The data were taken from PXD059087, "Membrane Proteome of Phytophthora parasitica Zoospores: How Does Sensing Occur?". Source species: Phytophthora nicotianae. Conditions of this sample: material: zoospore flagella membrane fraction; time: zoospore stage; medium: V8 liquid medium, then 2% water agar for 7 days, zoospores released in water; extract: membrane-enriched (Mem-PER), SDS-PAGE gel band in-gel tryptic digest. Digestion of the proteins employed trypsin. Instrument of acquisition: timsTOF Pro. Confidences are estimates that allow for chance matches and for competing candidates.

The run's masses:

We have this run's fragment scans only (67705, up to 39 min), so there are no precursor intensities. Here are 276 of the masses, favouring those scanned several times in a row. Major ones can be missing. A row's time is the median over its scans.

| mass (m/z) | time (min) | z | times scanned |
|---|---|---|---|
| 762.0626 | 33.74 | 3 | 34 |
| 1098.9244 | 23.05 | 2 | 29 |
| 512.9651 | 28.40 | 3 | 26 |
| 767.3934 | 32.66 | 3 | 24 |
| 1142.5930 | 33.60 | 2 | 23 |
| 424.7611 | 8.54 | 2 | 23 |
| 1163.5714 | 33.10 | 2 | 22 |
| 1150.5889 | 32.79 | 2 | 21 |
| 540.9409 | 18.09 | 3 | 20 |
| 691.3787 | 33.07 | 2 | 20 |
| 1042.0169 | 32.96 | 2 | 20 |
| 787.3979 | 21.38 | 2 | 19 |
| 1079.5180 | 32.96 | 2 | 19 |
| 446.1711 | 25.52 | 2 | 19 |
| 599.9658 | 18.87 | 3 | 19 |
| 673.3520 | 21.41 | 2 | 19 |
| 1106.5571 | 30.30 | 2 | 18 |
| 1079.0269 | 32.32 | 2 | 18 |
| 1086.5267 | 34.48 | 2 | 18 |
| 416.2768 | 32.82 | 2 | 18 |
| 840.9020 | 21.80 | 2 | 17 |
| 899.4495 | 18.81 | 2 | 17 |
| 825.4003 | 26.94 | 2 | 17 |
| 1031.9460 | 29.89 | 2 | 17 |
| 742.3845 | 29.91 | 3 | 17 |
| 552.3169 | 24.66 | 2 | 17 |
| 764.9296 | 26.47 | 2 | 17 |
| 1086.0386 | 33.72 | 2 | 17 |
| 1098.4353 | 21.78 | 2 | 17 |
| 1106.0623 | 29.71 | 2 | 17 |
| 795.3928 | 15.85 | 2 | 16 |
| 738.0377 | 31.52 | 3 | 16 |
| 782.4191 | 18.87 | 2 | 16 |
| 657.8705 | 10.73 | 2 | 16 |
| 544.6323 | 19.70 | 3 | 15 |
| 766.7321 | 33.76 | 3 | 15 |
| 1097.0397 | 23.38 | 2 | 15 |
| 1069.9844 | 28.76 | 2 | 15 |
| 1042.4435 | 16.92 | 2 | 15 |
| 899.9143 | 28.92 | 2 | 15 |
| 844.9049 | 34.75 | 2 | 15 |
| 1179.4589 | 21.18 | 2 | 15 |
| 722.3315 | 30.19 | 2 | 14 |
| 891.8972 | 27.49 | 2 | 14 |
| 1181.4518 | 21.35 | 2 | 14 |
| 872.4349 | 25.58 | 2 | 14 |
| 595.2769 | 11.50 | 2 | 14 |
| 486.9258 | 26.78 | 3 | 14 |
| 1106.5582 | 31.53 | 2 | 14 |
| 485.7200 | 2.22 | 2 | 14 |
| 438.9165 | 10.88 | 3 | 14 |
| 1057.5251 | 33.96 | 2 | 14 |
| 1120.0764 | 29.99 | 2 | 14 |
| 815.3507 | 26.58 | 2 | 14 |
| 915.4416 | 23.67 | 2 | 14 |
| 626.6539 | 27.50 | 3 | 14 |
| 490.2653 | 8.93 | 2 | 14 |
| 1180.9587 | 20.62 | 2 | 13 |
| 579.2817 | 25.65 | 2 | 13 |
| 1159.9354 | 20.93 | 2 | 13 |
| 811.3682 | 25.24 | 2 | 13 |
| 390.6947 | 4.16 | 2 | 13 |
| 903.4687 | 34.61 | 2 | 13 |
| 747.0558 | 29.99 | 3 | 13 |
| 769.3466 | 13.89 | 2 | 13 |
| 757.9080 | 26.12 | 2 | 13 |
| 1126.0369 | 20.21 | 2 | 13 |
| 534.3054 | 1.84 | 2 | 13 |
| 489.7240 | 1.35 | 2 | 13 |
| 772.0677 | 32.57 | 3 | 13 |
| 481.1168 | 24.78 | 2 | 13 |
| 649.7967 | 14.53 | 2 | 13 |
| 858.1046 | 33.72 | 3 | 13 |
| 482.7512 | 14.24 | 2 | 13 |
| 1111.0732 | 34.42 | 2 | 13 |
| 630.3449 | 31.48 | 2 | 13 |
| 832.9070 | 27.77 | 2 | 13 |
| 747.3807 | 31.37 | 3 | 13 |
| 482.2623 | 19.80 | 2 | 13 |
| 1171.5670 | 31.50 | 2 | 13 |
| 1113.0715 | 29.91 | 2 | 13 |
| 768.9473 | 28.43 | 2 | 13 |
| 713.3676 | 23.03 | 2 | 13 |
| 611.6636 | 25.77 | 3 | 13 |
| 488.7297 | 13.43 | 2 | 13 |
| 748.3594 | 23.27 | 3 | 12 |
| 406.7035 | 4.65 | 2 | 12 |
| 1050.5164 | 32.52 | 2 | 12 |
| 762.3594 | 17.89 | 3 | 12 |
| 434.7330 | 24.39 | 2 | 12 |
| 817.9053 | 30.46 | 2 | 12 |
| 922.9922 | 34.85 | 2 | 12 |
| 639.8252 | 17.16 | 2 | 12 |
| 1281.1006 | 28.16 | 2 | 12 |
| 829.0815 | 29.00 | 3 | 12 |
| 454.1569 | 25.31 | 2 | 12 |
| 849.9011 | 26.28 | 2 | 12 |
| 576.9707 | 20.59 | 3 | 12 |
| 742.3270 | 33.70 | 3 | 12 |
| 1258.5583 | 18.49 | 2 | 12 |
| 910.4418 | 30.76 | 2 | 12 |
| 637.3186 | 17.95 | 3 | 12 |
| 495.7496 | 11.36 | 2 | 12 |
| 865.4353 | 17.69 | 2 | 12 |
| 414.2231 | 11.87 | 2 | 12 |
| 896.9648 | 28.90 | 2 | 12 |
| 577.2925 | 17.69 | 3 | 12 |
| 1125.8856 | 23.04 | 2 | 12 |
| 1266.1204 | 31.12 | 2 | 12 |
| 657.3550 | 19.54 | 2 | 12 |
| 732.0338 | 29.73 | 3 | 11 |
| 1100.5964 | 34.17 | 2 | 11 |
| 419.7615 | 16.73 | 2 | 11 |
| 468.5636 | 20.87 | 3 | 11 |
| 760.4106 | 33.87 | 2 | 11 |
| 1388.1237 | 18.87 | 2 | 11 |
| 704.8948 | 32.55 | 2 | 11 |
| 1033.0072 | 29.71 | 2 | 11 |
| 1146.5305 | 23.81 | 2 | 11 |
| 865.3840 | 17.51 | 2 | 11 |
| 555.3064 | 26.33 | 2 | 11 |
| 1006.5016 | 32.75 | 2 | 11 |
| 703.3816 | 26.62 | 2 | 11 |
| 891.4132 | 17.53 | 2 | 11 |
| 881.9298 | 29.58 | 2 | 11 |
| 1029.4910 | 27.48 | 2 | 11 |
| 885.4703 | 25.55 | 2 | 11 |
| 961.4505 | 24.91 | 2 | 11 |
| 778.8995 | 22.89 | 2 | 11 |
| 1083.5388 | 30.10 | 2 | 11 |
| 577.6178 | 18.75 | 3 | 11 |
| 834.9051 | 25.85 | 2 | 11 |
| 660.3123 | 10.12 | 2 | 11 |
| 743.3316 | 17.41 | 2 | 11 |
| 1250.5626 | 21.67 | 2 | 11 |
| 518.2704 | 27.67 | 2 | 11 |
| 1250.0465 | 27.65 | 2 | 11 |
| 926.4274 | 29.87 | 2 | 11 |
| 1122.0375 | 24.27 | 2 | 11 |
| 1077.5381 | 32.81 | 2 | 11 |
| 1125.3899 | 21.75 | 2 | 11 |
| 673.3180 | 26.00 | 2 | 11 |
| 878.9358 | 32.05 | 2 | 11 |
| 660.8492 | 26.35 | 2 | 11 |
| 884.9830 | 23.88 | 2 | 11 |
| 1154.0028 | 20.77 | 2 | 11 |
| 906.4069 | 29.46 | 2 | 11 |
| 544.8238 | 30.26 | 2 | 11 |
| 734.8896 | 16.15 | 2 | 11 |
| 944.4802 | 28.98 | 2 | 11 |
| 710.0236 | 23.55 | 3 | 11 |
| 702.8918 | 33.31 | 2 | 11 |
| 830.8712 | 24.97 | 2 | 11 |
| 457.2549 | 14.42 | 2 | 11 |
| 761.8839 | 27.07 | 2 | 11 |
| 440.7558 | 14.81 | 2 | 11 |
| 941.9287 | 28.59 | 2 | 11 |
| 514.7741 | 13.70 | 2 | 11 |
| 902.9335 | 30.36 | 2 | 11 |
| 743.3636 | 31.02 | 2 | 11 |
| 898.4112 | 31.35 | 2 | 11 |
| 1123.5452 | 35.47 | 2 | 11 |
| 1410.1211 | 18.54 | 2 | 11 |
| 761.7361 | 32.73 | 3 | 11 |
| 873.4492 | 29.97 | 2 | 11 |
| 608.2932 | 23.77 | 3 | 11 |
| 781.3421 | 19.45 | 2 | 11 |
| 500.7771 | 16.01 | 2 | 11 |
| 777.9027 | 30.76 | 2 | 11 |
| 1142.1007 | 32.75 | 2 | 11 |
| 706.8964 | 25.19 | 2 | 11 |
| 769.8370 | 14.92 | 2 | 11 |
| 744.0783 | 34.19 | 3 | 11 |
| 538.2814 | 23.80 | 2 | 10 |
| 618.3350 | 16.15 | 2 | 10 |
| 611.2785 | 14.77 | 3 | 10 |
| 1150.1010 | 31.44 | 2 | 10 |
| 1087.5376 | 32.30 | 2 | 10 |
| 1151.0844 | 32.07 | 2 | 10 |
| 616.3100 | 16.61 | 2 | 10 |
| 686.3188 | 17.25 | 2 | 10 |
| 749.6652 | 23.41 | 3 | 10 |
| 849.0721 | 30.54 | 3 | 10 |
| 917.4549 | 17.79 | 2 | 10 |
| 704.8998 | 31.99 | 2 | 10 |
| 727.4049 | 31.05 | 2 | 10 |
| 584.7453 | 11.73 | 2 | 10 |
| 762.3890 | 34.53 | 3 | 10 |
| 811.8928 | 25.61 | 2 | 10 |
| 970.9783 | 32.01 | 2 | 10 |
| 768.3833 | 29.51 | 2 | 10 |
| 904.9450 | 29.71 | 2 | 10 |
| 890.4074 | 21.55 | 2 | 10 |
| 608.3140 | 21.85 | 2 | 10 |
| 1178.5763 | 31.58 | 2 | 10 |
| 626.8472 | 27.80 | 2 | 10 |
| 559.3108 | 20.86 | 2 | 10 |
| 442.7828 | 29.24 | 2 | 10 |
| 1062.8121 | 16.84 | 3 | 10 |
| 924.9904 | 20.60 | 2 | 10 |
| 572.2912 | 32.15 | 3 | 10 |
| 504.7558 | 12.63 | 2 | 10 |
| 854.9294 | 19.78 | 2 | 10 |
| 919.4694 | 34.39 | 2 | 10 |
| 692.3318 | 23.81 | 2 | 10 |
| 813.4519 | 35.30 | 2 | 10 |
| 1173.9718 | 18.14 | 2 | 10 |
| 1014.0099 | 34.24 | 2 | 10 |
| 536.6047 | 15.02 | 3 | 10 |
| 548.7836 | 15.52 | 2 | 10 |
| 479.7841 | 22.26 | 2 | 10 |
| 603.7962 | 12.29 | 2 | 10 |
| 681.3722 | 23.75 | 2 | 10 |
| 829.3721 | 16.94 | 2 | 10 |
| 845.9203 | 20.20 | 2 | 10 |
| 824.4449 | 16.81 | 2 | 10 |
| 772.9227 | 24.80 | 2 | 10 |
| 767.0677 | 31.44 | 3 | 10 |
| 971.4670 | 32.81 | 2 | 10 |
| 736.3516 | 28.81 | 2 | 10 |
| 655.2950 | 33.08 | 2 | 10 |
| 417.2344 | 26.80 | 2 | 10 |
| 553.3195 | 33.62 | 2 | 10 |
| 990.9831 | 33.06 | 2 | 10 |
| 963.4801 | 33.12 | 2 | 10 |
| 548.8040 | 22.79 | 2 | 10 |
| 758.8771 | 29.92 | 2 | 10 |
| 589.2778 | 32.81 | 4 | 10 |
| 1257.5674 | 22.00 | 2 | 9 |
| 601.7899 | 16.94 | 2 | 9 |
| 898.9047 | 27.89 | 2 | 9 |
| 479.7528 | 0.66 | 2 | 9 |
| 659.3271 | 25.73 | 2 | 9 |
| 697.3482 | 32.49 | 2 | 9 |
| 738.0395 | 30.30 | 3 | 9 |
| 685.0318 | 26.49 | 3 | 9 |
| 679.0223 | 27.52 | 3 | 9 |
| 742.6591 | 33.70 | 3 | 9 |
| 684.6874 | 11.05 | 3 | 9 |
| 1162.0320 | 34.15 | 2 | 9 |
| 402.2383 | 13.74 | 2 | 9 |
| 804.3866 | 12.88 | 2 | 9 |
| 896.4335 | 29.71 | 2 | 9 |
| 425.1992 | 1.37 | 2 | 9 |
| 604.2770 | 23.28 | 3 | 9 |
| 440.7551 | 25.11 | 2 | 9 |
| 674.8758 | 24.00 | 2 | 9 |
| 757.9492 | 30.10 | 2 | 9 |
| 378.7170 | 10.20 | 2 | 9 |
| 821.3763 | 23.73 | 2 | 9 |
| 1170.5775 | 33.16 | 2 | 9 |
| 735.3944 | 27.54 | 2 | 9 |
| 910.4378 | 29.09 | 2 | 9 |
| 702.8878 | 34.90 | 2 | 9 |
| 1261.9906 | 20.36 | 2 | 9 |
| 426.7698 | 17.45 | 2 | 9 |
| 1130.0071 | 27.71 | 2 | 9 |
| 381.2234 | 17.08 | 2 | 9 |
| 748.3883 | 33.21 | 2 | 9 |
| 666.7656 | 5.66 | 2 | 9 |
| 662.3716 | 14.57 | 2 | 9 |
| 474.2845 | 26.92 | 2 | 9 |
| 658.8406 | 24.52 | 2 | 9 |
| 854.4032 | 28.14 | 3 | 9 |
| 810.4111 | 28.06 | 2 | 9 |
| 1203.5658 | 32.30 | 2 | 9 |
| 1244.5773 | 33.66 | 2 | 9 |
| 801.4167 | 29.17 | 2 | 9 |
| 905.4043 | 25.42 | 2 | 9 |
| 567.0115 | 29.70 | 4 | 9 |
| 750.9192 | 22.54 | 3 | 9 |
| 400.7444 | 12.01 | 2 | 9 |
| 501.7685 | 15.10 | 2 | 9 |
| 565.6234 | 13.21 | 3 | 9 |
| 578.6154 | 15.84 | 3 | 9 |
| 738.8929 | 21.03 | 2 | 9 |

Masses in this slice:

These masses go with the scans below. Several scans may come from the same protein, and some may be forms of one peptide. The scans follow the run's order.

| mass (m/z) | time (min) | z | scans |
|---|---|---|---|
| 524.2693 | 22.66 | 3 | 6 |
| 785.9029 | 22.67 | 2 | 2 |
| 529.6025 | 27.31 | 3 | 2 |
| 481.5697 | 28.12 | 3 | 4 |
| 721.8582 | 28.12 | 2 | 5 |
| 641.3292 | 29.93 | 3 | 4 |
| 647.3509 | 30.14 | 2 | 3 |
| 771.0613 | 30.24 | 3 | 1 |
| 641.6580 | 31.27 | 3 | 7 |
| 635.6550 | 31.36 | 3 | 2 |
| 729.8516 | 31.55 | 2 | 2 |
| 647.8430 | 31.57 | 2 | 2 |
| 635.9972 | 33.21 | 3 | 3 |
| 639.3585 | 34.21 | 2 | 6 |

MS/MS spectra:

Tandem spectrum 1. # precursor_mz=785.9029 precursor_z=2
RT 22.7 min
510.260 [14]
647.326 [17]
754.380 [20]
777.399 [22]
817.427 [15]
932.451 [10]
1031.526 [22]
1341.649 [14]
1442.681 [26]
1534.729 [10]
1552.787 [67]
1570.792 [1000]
Likeliest peptide: KTYFVDGLHFSEK 90%
Protein: Isoamyl acetate-hydrolyzing esterase 1 (AM587_10002105, A0A0W8DC14)
Assigned peaks:
mz,ion
510.260,y4
647.326,y5
817.427,y7
932.451,y8
1031.526,y9
1341.649,y11
1442.681,y12
754.380,b6
777.399,precursor-NH3^2
1570.792,precursor

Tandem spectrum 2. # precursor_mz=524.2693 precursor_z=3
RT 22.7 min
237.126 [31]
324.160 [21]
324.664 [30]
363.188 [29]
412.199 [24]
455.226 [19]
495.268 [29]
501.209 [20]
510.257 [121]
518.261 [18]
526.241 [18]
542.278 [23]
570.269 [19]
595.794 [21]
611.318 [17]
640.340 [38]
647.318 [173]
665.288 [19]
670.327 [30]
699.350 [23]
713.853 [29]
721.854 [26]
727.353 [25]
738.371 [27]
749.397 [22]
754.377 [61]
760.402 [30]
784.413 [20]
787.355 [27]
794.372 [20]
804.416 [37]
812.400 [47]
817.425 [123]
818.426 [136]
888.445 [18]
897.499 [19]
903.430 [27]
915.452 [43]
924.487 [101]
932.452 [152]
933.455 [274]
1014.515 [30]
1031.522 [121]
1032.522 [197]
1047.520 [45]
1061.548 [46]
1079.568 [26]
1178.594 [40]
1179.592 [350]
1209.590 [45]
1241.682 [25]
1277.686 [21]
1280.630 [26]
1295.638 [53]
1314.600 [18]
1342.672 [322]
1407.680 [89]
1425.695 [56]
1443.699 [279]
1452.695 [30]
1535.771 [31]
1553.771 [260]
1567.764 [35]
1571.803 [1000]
Same neutral mass as scan 1, at another charge and at about the same time. The peaks in common include scan 1's b6, y4, y5, y7, y8 and y9.
Likeliest peptide: KTYFVDGLHFSEK 99%
Protein: Isoamyl acetate-hydrolyzing esterase 1 (AM587_10002105, A0A0W8DC14)
Assigned peaks:
mz,ion
363.188,y3
510.257,y4
647.318,y5
324.160,y5^2
760.402,y6
817.425,y7
932.452,y8
1031.522,y9
1178.594,y10
721.854,y12^2
754.377,b6
924.487,b8
1061.548,b9
1295.638,b11
794.372,b7-NH3
518.261,precursor-H2O^3
501.209,internal HFSE

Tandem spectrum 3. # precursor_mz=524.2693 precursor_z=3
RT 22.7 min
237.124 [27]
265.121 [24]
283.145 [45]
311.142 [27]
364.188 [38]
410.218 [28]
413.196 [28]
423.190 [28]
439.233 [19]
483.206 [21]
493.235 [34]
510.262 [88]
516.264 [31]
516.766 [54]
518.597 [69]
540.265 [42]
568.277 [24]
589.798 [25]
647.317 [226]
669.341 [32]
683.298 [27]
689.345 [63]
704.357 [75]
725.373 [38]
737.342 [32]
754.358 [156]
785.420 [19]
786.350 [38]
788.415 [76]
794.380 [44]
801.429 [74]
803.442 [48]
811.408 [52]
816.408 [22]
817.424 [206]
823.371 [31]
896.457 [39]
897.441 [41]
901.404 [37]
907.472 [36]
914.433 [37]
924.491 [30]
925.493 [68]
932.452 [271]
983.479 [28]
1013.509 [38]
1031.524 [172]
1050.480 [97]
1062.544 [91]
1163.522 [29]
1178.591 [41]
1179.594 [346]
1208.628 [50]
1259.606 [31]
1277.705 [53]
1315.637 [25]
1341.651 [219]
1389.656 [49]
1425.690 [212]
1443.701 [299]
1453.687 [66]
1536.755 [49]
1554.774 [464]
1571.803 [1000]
Same precursor as scan 2 and at about the same time. Recurring here: scan 2's b8, y4, y5, y7, y8, y9 and y10.
Likeliest peptide: KTYFVDGLHFSEK 99%
Protein: Isoamyl acetate-hydrolyzing esterase 1 (AM587_10002105, A0A0W8DC14)
Assigned peaks:
mz,ion
510.262,y4
647.317,y5
817.424,y7
932.452,y8
1031.524,y9
516.264,y9^2
1178.591,y10
589.798,y10^2
1341.651,y11
811.408,b7
924.491,b8
1208.628,b10
493.235,y4-NH3
914.433,y8-H2O
1013.509,y9-H2O
1425.690,y12-NH3
794.380,b7-NH3
907.472,b8-NH3
518.597,precursor-NH3^3

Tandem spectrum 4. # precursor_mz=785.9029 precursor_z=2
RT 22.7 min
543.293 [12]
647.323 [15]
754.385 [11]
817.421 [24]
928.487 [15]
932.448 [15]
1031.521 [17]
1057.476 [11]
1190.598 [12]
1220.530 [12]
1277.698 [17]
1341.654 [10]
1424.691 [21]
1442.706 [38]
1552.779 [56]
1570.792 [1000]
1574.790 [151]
Same precursor as scan 1 and at about the same time. Recurring here: scan 1's b6, y5, y7, y8, y9, y11 and y12.
Likeliest peptide: KTYFVDGLHFSEK 90%
Protein: Isoamyl acetate-hydrolyzing esterase 1 (AM587_10002105, A0A0W8DC14)
Assigned peaks:
mz,ion
647.323,y5
817.421,y7
932.448,y8
1031.521,y9
1341.654,y11
1442.706,y12
754.385,b6
1424.691,b12
1190.598,b10-H2O
1570.792,precursor

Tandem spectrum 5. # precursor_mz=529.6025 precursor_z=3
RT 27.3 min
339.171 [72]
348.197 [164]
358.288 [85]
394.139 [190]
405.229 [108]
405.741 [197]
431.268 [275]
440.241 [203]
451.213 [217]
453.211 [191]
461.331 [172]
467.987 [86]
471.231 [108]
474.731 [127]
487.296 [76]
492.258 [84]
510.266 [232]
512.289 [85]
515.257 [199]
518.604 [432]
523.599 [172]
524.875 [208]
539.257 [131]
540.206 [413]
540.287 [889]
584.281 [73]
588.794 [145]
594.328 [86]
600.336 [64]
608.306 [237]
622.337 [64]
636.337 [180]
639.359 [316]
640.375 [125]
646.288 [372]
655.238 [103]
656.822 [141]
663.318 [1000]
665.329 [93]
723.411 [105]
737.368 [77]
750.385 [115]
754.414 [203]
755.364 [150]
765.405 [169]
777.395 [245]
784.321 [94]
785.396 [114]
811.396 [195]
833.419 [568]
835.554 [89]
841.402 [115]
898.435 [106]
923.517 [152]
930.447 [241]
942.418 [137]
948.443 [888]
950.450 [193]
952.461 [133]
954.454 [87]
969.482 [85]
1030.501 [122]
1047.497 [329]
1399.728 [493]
Against scan 1, the neutral mass is about 15.99 Da heavier. The peaks in common include scan 1's y4. Shifted by that mass: scan 1's y5 to 663.318, y7 to 833.419, y8 to 948.443, y9 to 1047.497.
Likeliest peptide: KTYFVDGLH(+15.99)FSEK 85%; something unlisted 15%
Protein: Isoamyl acetate-hydrolyzing esterase 1 (AM587_10002105, A0A0W8DC14)
Assigned peaks:
mz,ion
510.266,y4
663.318,y5
833.419,y7
948.443,y8
474.731,y8^2
1047.497,y9
540.287,b4
639.359,b5
811.396,b7
492.258,y4-H2O
646.288,y5-NH3
930.447,y8-H2O
1030.501,y9-NH3
515.257,y9-H2O^2
588.794,y10-H2O^2
622.337,b5-NH3
737.368,b6-NH3
512.289,a4
523.599,precursor-H2O^3

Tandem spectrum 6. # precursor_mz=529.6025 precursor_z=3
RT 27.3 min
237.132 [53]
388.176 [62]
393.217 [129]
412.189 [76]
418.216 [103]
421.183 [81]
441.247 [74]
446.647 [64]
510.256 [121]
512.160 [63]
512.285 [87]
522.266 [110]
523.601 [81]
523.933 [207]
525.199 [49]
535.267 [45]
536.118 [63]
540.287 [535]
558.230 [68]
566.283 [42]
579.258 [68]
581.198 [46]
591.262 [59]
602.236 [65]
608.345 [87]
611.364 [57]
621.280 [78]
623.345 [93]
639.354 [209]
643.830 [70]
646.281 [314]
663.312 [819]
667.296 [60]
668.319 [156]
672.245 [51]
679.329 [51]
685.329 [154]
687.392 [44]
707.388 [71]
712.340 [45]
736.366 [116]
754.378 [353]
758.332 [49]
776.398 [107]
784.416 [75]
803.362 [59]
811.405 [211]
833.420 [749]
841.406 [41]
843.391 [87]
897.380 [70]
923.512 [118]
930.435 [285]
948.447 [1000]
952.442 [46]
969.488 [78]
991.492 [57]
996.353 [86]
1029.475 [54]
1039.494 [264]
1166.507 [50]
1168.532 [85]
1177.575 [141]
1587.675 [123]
The same precursor as scan 5 and at about the same time. Shared peaks include scan 5's b4, b5, b7, y4, y5, y7 and y8.
Likeliest peptide: KTYFVDGLH(+15.99)FSEK 90%
Protein: Isoamyl acetate-hydrolyzing esterase 1 (AM587_10002105, A0A0W8DC14)
Assigned peaks:
mz,ion
510.256,y4
663.312,y5
776.398,y6
833.420,y7
948.447,y8
679.329,y11^2
393.217,b3
540.287,b4
639.354,b5
754.378,b6
811.405,b7
646.281,y5-NH3
930.435,y8-H2O
1177.575,y10-NH3
522.266,b4-H2O
736.366,b6-H2O
712.340,b12-NH3^2
523.601,precursor-H2O^3
523.933,precursor-NH3^3
412.189,internal TYF

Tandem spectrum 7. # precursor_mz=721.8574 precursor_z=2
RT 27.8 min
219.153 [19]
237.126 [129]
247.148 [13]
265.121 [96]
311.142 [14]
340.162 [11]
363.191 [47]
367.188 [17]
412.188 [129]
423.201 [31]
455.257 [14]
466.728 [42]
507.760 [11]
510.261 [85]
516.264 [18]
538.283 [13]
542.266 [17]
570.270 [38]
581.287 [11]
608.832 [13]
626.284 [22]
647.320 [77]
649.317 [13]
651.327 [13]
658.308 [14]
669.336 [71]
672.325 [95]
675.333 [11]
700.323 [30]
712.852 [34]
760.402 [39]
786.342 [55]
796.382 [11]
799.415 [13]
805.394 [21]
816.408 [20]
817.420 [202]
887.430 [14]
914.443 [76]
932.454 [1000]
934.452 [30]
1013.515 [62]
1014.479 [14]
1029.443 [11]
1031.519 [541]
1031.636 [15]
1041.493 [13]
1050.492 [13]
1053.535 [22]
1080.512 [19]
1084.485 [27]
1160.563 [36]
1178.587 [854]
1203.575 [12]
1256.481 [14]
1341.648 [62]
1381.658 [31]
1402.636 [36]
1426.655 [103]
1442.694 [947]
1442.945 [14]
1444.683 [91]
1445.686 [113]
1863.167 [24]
Relative to scan 2, this peptide measures about 128.09 Da lighter. Recurring here: scan 2's y3, y4, y5, y6, y7, y8, y9 and y10. Moved by the same mass: that scan's b6 to 626.284 (b5 here).
Likeliest peptide: TYFVDGLHFSEK 99%
Protein: Isoamyl acetate-hydrolyzing esterase 1 (AM587_10002105, A0A0W8DC14)
Assigned peaks:
mz,ion
363.191,y3
510.261,y4
647.320,y5
760.402,y6
817.420,y7
932.454,y8
466.728,y8^2
1031.519,y9
516.264,y9^2
1178.587,y10
1341.648,y11
265.121,b2
412.188,b3
626.284,b5
796.382,b7
1080.512,b9
799.415,y7-H2O
914.443,y8-H2O
1013.515,y9-H2O
1014.479,y9-NH3
1160.563,y10-H2O
581.287,y10-NH3^2
237.126,a2
712.852,precursor-H2O^2
1442.694,precursor
311.142,internal YF
423.201,internal DGLH

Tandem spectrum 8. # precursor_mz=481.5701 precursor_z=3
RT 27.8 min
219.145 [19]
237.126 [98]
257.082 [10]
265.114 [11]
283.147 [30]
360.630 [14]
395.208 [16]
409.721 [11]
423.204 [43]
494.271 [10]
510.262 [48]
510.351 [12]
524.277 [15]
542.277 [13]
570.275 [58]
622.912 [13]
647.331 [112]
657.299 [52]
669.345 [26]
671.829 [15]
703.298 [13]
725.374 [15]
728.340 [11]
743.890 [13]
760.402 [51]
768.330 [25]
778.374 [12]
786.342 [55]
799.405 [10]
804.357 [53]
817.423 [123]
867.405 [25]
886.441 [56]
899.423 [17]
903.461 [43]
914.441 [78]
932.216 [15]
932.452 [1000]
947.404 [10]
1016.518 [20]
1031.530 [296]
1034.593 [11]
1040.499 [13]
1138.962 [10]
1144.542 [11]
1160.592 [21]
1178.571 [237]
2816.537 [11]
Same neutral mass as scan 7, at another charge and at about the same time. Recurring here: scan 7's b2, y4, y6, y7, y8, y9 and y10.
Likeliest peptide: TYFVDGLHFSEK 99%
Protein: Isoamyl acetate-hydrolyzing esterase 1 (AM587_10002105, A0A0W8DC14)
Assigned peaks:
mz,ion
510.262,y4
760.402,y6
817.423,y7
932.452,y8
1031.530,y9
1178.571,y10
265.114,b2
799.405,y7-H2O
914.441,y8-H2O
1160.592,y10-H2O
778.374,b7-H2O
237.126,a2

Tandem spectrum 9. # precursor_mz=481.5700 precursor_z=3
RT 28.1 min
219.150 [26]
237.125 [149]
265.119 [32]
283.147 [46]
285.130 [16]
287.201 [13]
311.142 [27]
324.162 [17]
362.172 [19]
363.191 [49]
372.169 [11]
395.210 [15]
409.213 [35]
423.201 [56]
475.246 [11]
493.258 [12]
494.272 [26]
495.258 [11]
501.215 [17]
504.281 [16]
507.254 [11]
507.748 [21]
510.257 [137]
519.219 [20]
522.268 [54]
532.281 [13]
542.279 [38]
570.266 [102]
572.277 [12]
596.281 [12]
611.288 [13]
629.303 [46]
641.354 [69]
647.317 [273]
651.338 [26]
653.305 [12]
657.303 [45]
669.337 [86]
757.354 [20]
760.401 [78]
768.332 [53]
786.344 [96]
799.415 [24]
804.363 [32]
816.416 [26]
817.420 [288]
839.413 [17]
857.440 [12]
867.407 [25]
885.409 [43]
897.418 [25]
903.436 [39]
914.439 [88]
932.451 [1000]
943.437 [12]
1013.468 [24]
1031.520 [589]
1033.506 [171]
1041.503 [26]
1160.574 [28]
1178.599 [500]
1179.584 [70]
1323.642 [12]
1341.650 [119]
Same precursor as scan 8 and at about the same time. The peaks in common include that scan's b2, y4, y6, y7, y8 and y9.
Likeliest peptide: TYFVDGLHFSEK 99%
Protein: Isoamyl acetate-hydrolyzing esterase 1 (AM587_10002105, A0A0W8DC14)
Assigned peaks:
mz,ion
363.191,y3
510.257,y4
647.317,y5
324.162,y5^2
760.401,y6
817.420,y7
409.213,y7^2
932.451,y8
1031.520,y9
1341.650,y11
265.119,b2
629.303,y5-H2O
799.415,y7-H2O
914.439,y8-H2O
507.254,y9-H2O^2
507.748,y9-NH3^2
1160.574,y10-H2O
1323.642,y11-H2O
237.125,a2
283.147,internal YF-CO
311.142,internal YF
362.172,internal FVD
372.169,internal HFS
423.201,internal DGLH

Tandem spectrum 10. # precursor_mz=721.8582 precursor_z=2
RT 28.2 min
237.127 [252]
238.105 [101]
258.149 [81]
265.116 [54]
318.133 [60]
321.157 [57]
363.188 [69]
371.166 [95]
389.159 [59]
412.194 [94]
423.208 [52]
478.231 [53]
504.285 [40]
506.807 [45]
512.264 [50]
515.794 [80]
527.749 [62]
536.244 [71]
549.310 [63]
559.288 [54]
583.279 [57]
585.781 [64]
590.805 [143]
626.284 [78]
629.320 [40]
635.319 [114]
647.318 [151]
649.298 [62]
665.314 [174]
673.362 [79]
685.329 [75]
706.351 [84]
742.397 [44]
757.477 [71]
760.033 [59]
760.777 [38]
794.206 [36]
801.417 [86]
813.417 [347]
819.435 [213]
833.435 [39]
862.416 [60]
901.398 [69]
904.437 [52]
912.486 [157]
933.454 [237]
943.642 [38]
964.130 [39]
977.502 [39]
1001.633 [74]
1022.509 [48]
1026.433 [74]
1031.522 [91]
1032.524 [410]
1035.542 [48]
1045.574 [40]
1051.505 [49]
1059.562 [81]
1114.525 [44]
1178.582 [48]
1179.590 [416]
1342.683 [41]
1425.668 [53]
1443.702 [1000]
Same precursor as scan 7 and at about the same time. Shared peaks include scan 7's b2, b3, b5, y3, y5, y9 and y10.
Likeliest peptide: TYFVDGLHFSEK 99%
Protein: Isoamyl acetate-hydrolyzing esterase 1 (AM587_10002105, A0A0W8DC14)
Assigned peaks:
mz,ion
363.188,y3
647.318,y5
1031.522,y9
1178.582,y10
265.116,b2
412.194,b3
626.284,b5
933.454,b8
258.149,y2-H2O
742.397,y6-H2O
237.127,a2

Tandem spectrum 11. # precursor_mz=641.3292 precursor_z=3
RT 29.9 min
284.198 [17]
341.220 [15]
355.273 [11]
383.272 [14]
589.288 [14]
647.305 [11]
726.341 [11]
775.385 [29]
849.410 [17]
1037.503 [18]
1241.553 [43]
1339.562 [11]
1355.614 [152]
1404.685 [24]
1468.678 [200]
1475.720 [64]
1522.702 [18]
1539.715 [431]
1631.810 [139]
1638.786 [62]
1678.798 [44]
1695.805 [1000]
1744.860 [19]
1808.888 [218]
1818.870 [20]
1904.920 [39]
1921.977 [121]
Likeliest peptide: LLGVAINGM(+15.99)FDKEDLDR 99%
Protein: Isoamyl acetate-hydrolyzing esterase 1 (AM587_10002105, A0A0W8DC14)
Assigned peaks:
mz,ion
647.305,y5
1037.503,y8
1241.553,y10
1468.678,y12
1539.715,y13
1638.786,y14
1695.805,y15
1808.888,y16
284.198,b3
383.272,b4
1404.685,y12-CH4SO
1475.720,y13-CH4SO
1522.702,y13-NH3
1631.810,y15-CH4SO
1678.798,y15-NH3
355.273,a4
1921.977,precursor
341.220,internal LGVA

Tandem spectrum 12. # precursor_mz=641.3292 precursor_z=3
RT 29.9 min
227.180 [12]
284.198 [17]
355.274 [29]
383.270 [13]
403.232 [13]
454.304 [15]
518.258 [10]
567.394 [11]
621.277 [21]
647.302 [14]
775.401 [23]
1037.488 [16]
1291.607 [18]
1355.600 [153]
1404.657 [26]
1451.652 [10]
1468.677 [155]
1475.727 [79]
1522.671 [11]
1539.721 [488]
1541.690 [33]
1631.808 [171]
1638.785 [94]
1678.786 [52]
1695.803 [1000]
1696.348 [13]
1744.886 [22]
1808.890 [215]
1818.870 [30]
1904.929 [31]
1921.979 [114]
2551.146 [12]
The same precursor as scan 11 and at about the same time. The peaks in common include scan 11's b4, y5, y8, y12, y13, y14, y15 and y16.
Likeliest peptide: LLGVAINGM(+15.99)FDKEDLDR 99%
Protein: Isoamyl acetate-hydrolyzing esterase 1 (AM587_10002105, A0A0W8DC14)
Assigned peaks:
mz,ion
403.232,y3
518.258,y4
647.302,y5
775.401,y6
1037.488,y8
621.277,y10^2
1355.600,y11
1468.677,y12
1539.721,y13
1638.785,y14
1695.803,y15
1808.890,y16
284.198,b3
383.270,b4
454.304,b5
567.394,b6
1451.652,y12-NH3
1475.727,y13-CH4SO
1522.671,y13-NH3
1631.808,y15-CH4SO
1678.786,y15-NH3
1744.886,y16-CH4SO
355.274,a4
1921.979,precursor

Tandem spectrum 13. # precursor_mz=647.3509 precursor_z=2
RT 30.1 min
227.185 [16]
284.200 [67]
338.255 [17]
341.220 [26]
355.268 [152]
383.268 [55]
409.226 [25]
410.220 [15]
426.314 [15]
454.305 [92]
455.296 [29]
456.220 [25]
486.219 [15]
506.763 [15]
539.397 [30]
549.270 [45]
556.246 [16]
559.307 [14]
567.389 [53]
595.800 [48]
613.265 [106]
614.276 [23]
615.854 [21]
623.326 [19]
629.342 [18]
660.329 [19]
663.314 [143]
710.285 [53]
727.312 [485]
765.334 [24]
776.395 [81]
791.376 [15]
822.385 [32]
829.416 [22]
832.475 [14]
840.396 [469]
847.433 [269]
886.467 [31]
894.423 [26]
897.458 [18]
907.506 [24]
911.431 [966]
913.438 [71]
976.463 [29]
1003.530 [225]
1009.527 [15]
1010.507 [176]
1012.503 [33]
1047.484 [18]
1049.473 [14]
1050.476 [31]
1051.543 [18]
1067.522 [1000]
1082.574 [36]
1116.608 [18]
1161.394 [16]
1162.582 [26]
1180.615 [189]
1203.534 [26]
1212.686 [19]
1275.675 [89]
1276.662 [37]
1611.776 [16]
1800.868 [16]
Compared with scan 11, the neutral mass is about 628.28 Da lighter. Recurring here: that scan's b3 and b4. Shifted by that mass: scan 11's y10 to 613.265 (y5 here), y12 to 840.396 (y7 here), y13 to 911.431 (y8 here), y14 to 1010.507 (y9 here), y15 to 1067.522 (y10 here).
Likeliest peptide: LLGVAINGM(+15.99)FDK 99%
Protein: Isoamyl acetate-hydrolyzing esterase 1 (AM587_10002105, A0A0W8DC14)
Assigned peaks:
mz,ion
556.246,y4
613.265,y5
727.312,y6
840.396,y7
911.431,y8
456.220,y8^2
1010.507,y9
1067.522,y10
1180.615,y11
284.200,b3
383.268,b4
454.305,b5
567.389,b6
549.270,y5-CH4SO
663.314,y6-CH4SO
710.285,y6-NH3
776.395,y7-CH4SO
822.385,y7-H2O
847.433,y8-CH4SO
1003.530,y10-CH4SO
1116.608,y11-CH4SO
539.397,a6
341.220,internal LGVA

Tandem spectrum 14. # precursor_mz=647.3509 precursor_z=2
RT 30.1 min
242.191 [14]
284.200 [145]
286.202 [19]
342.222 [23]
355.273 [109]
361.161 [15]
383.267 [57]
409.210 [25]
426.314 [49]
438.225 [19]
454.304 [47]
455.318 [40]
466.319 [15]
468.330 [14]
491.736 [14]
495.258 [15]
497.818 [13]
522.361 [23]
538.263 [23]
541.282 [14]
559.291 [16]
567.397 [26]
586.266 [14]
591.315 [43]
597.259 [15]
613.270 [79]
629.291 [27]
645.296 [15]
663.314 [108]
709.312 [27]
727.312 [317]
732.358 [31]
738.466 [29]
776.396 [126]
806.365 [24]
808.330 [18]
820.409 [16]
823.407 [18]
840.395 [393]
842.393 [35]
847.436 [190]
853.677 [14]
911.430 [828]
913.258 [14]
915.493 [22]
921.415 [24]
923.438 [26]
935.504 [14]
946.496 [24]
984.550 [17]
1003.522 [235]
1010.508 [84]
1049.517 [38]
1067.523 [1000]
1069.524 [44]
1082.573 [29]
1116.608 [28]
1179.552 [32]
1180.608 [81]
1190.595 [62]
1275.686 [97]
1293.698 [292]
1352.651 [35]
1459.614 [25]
The same precursor as scan 13 and at about the same time. Recurring here: that scan's b5, y5, y6, y7, y8, y9, y10 and y11.
Likeliest peptide: LLGVAINGM(+15.99)FDK 99%
Protein: Isoamyl acetate-hydrolyzing esterase 1 (AM587_10002105, A0A0W8DC14)
Assigned peaks:
mz,ion
409.210,y3
613.270,y5
727.312,y6
840.395,y7
911.430,y8
1010.508,y9
1067.523,y10
1180.608,y11
284.200,b3
383.267,b4
454.304,b5
663.314,y6-CH4SO
776.396,y7-CH4SO
847.436,y8-CH4SO
1003.522,y10-CH4SO
1049.517,y10-H2O
1116.608,y11-CH4SO
355.273,a4
1293.698,precursor

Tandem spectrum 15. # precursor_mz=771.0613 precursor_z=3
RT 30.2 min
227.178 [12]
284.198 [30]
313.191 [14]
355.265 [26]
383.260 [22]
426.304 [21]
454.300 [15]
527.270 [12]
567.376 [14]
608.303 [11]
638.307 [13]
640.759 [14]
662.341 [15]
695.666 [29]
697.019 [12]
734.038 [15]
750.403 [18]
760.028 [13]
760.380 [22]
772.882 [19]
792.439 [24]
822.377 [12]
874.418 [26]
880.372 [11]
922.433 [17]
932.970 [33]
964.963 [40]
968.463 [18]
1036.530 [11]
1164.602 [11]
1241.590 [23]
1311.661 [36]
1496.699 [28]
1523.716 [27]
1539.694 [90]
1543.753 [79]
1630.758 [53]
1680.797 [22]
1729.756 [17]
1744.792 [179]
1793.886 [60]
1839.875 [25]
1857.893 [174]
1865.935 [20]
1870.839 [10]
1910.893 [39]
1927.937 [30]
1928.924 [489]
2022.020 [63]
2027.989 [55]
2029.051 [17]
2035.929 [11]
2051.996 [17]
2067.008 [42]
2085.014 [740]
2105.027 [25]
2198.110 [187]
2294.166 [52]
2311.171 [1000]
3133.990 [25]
Against scan 11, the neutral mass is about 389.20 Da heavier. The peaks in common include that scan's b3. Shifted by that mass: that scan's y10 to 1630.758 (y13 here), y12 to 1857.893 (y15 here), y13 to 1928.924 (y16 here), y14 to 2027.989 (y17 here), y15 to 2085.014 (y18 here).
Likeliest peptide: LLGVAINGM(+15.99)FDKEDLDRFNK 99%
Protein: Isoamyl acetate-hydrolyzing esterase 1 (AM587_10002105, A0A0W8DC14)
Assigned peaks:
mz,ion
792.439,y6
1164.602,y9
1630.758,y13
1744.792,y14
1857.893,y15
1928.924,y16
964.963,y16^2
2027.989,y17
2085.014,y18
2198.110,y19
227.178,b2
284.198,b3
383.260,b4
454.300,b5
760.380,b14^2
1680.797,y14-CH4SO
1793.886,y15-CH4SO
1839.875,y15-H2O
1910.893,y16-H2O
932.970,y16-CH4SO^2
2067.008,y18-H2O
2311.171,precursor

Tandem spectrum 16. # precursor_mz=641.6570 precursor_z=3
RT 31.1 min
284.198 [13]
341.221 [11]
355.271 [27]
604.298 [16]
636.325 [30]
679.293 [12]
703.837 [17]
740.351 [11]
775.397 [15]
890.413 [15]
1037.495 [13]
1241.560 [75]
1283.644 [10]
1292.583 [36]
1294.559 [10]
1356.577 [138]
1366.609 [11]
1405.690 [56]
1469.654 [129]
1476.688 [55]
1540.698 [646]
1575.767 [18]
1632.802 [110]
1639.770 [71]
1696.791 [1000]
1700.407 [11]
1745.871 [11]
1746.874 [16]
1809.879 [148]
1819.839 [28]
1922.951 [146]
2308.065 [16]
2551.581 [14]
Against scan 11, this peptide measures about 0.98 Da heavier. The peaks in common include scan 11's b3, y8 and y10. Moved by the same mass: scan 11's y12 to 1469.654, y13 to 1540.698, y14 to 1639.770, y15 to 1696.791, y16 to 1809.879.
Likeliest peptide: LLGVAIN(+0.98)GM(+15.99)FDKEDLDR 99%
Protein: Isoamyl acetate-hydrolyzing esterase 1 (AM587_10002105, A0A0W8DC14)
Assigned peaks:
mz,ion
775.397,y6
1037.495,y8
1241.560,y10
1356.577,y11
1469.654,y12
1540.698,y13
1639.770,y14
1696.791,y15
1809.879,y16
284.198,b3
1292.583,y11-CH4SO
1575.767,y14-CH4SO
1632.802,y15-CH4SO
1745.871,y16-CH4SO
1922.951,precursor
341.221,internal LGVA
1746.874,y16-CH4SO isotope

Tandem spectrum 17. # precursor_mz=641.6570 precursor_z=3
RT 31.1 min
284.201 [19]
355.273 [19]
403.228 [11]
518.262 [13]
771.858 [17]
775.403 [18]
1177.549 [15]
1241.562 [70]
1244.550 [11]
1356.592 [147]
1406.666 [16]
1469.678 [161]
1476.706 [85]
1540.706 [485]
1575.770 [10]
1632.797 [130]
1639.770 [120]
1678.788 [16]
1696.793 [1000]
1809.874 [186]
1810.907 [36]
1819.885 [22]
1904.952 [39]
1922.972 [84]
Same precursor as scan 16 and at about the same time. The peaks in common include scan 16's y6, y10, y11, y12, y13, y14, y15 and y16.
Likeliest peptide: LLGVAIN(+0.98)GM(+15.99)FDKEDLDR 99%
Protein: Isoamyl acetate-hydrolyzing esterase 1 (AM587_10002105, A0A0W8DC14)
Assigned peaks:
mz,ion
403.228,y3
518.262,y4
775.403,y6
1241.562,y10
1356.592,y11
1469.678,y12
1540.706,y13
1639.770,y14
1696.793,y15
1809.874,y16
284.201,b3
1476.706,y13-CH4SO
1632.797,y15-CH4SO
1678.788,y15-H2O
1922.972,precursor

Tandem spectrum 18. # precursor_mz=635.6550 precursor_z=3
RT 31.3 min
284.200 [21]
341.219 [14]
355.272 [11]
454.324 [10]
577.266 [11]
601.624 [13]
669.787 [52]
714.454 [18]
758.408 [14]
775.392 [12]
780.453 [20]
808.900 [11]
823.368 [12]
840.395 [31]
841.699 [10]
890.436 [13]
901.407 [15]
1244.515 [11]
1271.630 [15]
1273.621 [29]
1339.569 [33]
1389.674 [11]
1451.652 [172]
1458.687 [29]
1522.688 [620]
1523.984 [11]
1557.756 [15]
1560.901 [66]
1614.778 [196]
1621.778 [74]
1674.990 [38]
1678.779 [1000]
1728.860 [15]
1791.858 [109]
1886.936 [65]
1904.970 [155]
Compared with scan 11, this peptide measures about 17.02 Da lighter. Shared peaks include scan 11's b3. Moved by the same mass: scan 11's y12 to 1451.652, y13 to 1522.688, y14 to 1621.778, y15 to 1678.779, y16 to 1791.858.
Likeliest peptide: LLGVAIN(-17.03)GM(+15.99)FDKEDLDR 70%; something unlisted 30%
Protein: Isoamyl acetate-hydrolyzing esterase 1 (AM587_10002105, A0A0W8DC14), if the peptide is right
Assigned peaks:
mz,ion
775.392,y6
890.436,y7
669.787,y11^2
1451.652,y12
1522.688,y13
1621.778,y14
1678.779,y15
1791.858,y16
284.200,b3
1458.687,y13-CH4SO
1557.756,y14-CH4SO
1614.778,y15-CH4SO
341.219,internal LGVA

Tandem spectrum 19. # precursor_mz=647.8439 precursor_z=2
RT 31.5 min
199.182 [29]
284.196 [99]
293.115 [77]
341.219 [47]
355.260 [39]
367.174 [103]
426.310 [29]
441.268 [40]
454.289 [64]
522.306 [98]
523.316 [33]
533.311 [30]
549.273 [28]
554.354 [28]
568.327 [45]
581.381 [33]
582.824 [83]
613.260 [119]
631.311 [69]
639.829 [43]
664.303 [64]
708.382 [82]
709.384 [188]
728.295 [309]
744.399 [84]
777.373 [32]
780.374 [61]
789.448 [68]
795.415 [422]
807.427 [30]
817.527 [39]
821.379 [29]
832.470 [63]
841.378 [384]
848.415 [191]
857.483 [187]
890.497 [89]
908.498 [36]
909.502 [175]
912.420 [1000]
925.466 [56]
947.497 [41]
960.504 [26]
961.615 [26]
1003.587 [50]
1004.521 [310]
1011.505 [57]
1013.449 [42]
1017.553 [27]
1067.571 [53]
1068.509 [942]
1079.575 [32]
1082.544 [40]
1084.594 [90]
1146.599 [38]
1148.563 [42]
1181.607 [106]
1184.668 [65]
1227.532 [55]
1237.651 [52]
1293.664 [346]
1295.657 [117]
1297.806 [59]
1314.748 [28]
Relative to scan 13, the neutral mass is about 0.99 Da heavier. Shared peaks include scan 13's b3 and y5. Shifted by that mass: that scan's y6 to 728.295, y7 to 841.378, y8 to 912.420, y10 to 1068.509, y11 to 1181.607.
Likeliest peptide: LLGVAIN(+0.98)GM(+15.99)FDK 98%
Protein: Isoamyl acetate-hydrolyzing esterase 1 (AM587_10002105, A0A0W8DC14)
Assigned peaks:
mz,ion
613.260,y5
728.295,y6
841.378,y7
912.420,y8
1068.509,y10
1181.607,y11
284.196,b3
1148.563,b11
848.415,y8-CH4SO
199.182,a2
341.219,internal LGVA

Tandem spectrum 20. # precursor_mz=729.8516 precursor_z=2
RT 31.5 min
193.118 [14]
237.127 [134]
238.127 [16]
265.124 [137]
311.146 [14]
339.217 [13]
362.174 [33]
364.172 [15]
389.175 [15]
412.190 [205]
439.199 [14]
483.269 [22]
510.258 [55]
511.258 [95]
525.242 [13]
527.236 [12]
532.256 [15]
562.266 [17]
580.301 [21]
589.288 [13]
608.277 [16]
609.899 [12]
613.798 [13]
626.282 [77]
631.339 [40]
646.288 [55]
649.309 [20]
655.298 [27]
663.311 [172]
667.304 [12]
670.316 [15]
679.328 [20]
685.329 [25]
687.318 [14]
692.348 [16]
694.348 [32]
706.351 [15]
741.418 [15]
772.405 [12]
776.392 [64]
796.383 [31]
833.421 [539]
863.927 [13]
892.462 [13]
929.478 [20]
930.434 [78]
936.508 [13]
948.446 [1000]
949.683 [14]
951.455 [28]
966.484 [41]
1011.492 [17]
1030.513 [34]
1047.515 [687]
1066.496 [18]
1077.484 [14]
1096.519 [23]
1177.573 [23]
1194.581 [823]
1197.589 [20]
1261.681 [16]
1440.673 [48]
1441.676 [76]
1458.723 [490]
Against scan 10, the neutral mass is about 15.99 Da heavier. The peaks in common include scan 10's b3 and b5. Shifted by that mass: scan 10's y5 to 663.311, y9 to 1047.515, y10 to 1194.581.
Likeliest peptide: TYFVDGLH(+15.99)FSEK 90%
Protein: Isoamyl acetate-hydrolyzing esterase 1 (AM587_10002105, A0A0W8DC14)
Assigned peaks:
mz,ion
510.258,y4
663.311,y5
776.392,y6
833.421,y7
948.446,y8
1047.515,y9
1194.581,y10
679.328,y11^2
412.190,b3
511.258,b4
626.282,b5
796.383,b7
1096.519,b9
646.288,y5-NH3
930.434,y8-H2O
1177.573,y10-NH3
589.288,y10-NH3^2
670.316,y11-H2O^2
608.277,b5-H2O
237.127,a2
362.174,internal FVD
439.199,internal DGLH(+15.99)

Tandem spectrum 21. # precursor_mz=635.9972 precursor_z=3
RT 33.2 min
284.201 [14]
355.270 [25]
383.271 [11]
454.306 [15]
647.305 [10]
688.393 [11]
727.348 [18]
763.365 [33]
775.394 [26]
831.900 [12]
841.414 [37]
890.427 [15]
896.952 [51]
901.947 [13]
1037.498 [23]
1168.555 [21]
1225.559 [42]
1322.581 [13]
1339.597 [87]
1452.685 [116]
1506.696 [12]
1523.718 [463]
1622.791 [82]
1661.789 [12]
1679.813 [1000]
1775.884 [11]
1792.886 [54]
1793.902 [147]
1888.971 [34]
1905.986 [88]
Against scan 11, this peptide measures about 16.00 Da lighter. Shared peaks include scan 11's b3, b4, y5 and y8. Shifted by that mass: scan 11's y10 to 1225.559, y12 to 1452.685, y13 to 1523.718, y14 to 1622.791, y15 to 1679.813.
Likeliest peptide: LLGVAINGMFDKEDLDR 99%
Protein: Isoamyl acetate-hydrolyzing esterase 1 (AM587_10002105, A0A0W8DC14)
Assigned peaks:
mz,ion
647.305,y5
775.394,y6
890.427,y7
1037.498,y8
1225.559,y10
1339.597,y11
1452.685,y12
1523.718,y13
1622.791,y14
1679.813,y15
1792.886,y16
896.952,y16^2
284.201,b3
383.271,b4
454.306,b5
1322.581,y11-NH3
1506.696,y13-NH3
1661.789,y15-H2O
831.900,y15-NH3^2
1775.884,y16-NH3
355.270,a4
1905.986,precursor

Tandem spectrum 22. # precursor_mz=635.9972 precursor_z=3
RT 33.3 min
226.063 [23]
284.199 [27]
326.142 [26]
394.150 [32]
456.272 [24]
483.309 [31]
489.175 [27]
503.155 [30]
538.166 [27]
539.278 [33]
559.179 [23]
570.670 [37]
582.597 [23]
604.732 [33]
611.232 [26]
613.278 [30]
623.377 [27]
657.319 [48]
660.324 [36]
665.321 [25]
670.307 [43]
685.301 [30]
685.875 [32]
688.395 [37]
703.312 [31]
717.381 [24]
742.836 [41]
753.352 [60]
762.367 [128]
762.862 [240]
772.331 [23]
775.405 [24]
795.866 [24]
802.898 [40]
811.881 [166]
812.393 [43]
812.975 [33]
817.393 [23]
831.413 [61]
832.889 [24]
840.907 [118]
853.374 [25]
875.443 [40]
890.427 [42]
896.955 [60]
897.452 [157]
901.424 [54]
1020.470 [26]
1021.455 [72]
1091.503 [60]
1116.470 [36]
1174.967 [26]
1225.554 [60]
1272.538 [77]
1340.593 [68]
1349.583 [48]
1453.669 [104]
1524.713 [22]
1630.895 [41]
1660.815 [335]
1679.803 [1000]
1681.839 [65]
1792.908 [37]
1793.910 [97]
The same precursor as scan 21 and at about the same time. Shared peaks include that scan's b3, y6, y7, y10, y15, y16 and y16^2.
Likeliest peptide: LLGVAINGMFDKEDLDR 99%
Protein: Isoamyl acetate-hydrolyzing esterase 1 (AM587_10002105, A0A0W8DC14)
Assigned peaks:
mz,ion
775.405,y6
890.427,y7
1225.554,y10
613.278,y10^2
670.307,y11^2
762.367,y13^2
1679.803,y15
1792.908,y16
896.955,y16^2
284.199,b3
1020.470,y8-NH3
753.352,y13-H2O^2
802.898,y14-H2O^2
831.413,y15-H2O^2
685.875,b13-H2O^2

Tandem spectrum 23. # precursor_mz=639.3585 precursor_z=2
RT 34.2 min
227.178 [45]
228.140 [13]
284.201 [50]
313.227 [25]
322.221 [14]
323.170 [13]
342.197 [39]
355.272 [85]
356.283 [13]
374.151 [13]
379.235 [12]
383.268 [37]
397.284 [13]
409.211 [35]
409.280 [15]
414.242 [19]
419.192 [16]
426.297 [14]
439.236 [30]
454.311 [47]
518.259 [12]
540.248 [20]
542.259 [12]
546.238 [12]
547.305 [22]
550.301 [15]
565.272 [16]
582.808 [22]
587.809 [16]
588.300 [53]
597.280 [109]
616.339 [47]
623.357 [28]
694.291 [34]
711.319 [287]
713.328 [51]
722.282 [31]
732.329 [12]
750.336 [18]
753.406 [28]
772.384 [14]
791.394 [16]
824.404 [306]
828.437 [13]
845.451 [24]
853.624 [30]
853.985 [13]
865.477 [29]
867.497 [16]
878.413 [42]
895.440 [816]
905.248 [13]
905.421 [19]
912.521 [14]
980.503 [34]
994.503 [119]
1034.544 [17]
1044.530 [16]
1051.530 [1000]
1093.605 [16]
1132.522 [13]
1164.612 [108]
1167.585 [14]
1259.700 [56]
Against scan 13, the neutral mass is about 15.98 Da lighter. Shared peaks include that scan's b3, b4 and b5. Moved by the same mass: scan 13's y4 to 540.248, y5 to 597.280, y6 to 711.319, y7 to 824.404, y8 to 895.440.
Likeliest peptide: LLGVAINGMFDK 90%
Protein: Isoamyl acetate-hydrolyzing esterase 1 (AM587_10002105, A0A0W8DC14)
Assigned peaks:
mz,ion
409.211,y3
540.248,y4
597.280,y5
711.319,y6
824.404,y7
895.440,y8
994.503,y9
1051.530,y10
1164.612,y11
582.808,y11^2
227.178,b2
284.201,b3
383.268,b4
454.311,b5
694.291,y6-NH3
878.413,y8-NH3
355.272,a4

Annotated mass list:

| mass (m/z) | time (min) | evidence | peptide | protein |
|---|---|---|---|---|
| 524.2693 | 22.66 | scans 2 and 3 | KTYFVDGLHFSEK | Isoamyl acetate-hydrolyzing esterase 1 (A0A0W8DC14) |
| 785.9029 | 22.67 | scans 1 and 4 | KTYFVDGLHFSEK | Isoamyl acetate-hydrolyzing esterase 1 (A0A0W8DC14) |
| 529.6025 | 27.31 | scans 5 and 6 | KTYFVDGLH(+15.99)FSEK | Isoamyl acetate-hydrolyzing esterase 1 (A0A0W8DC14) |
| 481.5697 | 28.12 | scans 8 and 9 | TYFVDGLHFSEK | Isoamyl acetate-hydrolyzing esterase 1 (A0A0W8DC14) |
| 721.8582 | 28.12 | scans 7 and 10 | TYFVDGLHFSEK | Isoamyl acetate-hydrolyzing esterase 1 (A0A0W8DC14) |
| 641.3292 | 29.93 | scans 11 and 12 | LLGVAINGM(+15.99)FDKEDLDR | Isoamyl acetate-hydrolyzing esterase 1 (A0A0W8DC14) |
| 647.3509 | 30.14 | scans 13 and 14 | LLGVAINGM(+15.99)FDK | Isoamyl acetate-hydrolyzing esterase 1 (A0A0W8DC14) |
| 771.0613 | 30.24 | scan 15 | LLGVAINGM(+15.99)FDKEDLDRFNK | Isoamyl acetate-hydrolyzing esterase 1 (A0A0W8DC14) |
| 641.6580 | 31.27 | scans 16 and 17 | LLGVAIN(+0.98)GM(+15.99)FDKEDLDR | Isoamyl acetate-hydrolyzing esterase 1 (A0A0W8DC14) |
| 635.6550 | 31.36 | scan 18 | LLGVAIN(-17.03)GM(+15.99)FDKEDLDR (uncertain) | Isoamyl acetate-hydrolyzing esterase 1 (A0A0W8DC14), if the peptide is right |
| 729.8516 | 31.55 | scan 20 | TYFVDGLH(+15.99)FSEK | Isoamyl acetate-hydrolyzing esterase 1 (A0A0W8DC14) |
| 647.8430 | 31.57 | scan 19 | LLGVAIN(+0.98)GM(+15.99)FDK | Isoamyl acetate-hydrolyzing esterase 1 (A0A0W8DC14) |
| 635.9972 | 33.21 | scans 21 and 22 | LLGVAINGMFDKEDLDR | Isoamyl acetate-hydrolyzing esterase 1 (A0A0W8DC14) |
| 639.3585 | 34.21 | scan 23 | LLGVAINGMFDK | Isoamyl acetate-hydrolyzing esterase 1 (A0A0W8DC14) |

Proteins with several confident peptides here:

- Scans 1, 2, 3, 4, 5, 6, 7, 8, 9, 10, 11, 12, 13, 14, 15, 16, 17, 19, 20, 21, 22 and 23: 5 peptides of Isoamyl acetate-hydrolyzing esterase 1 (AM587_10002105, A0A0W8DC14). These scans cover residues 220-232 and 240-259 of its 282 residues. Scan 18 may belong here too.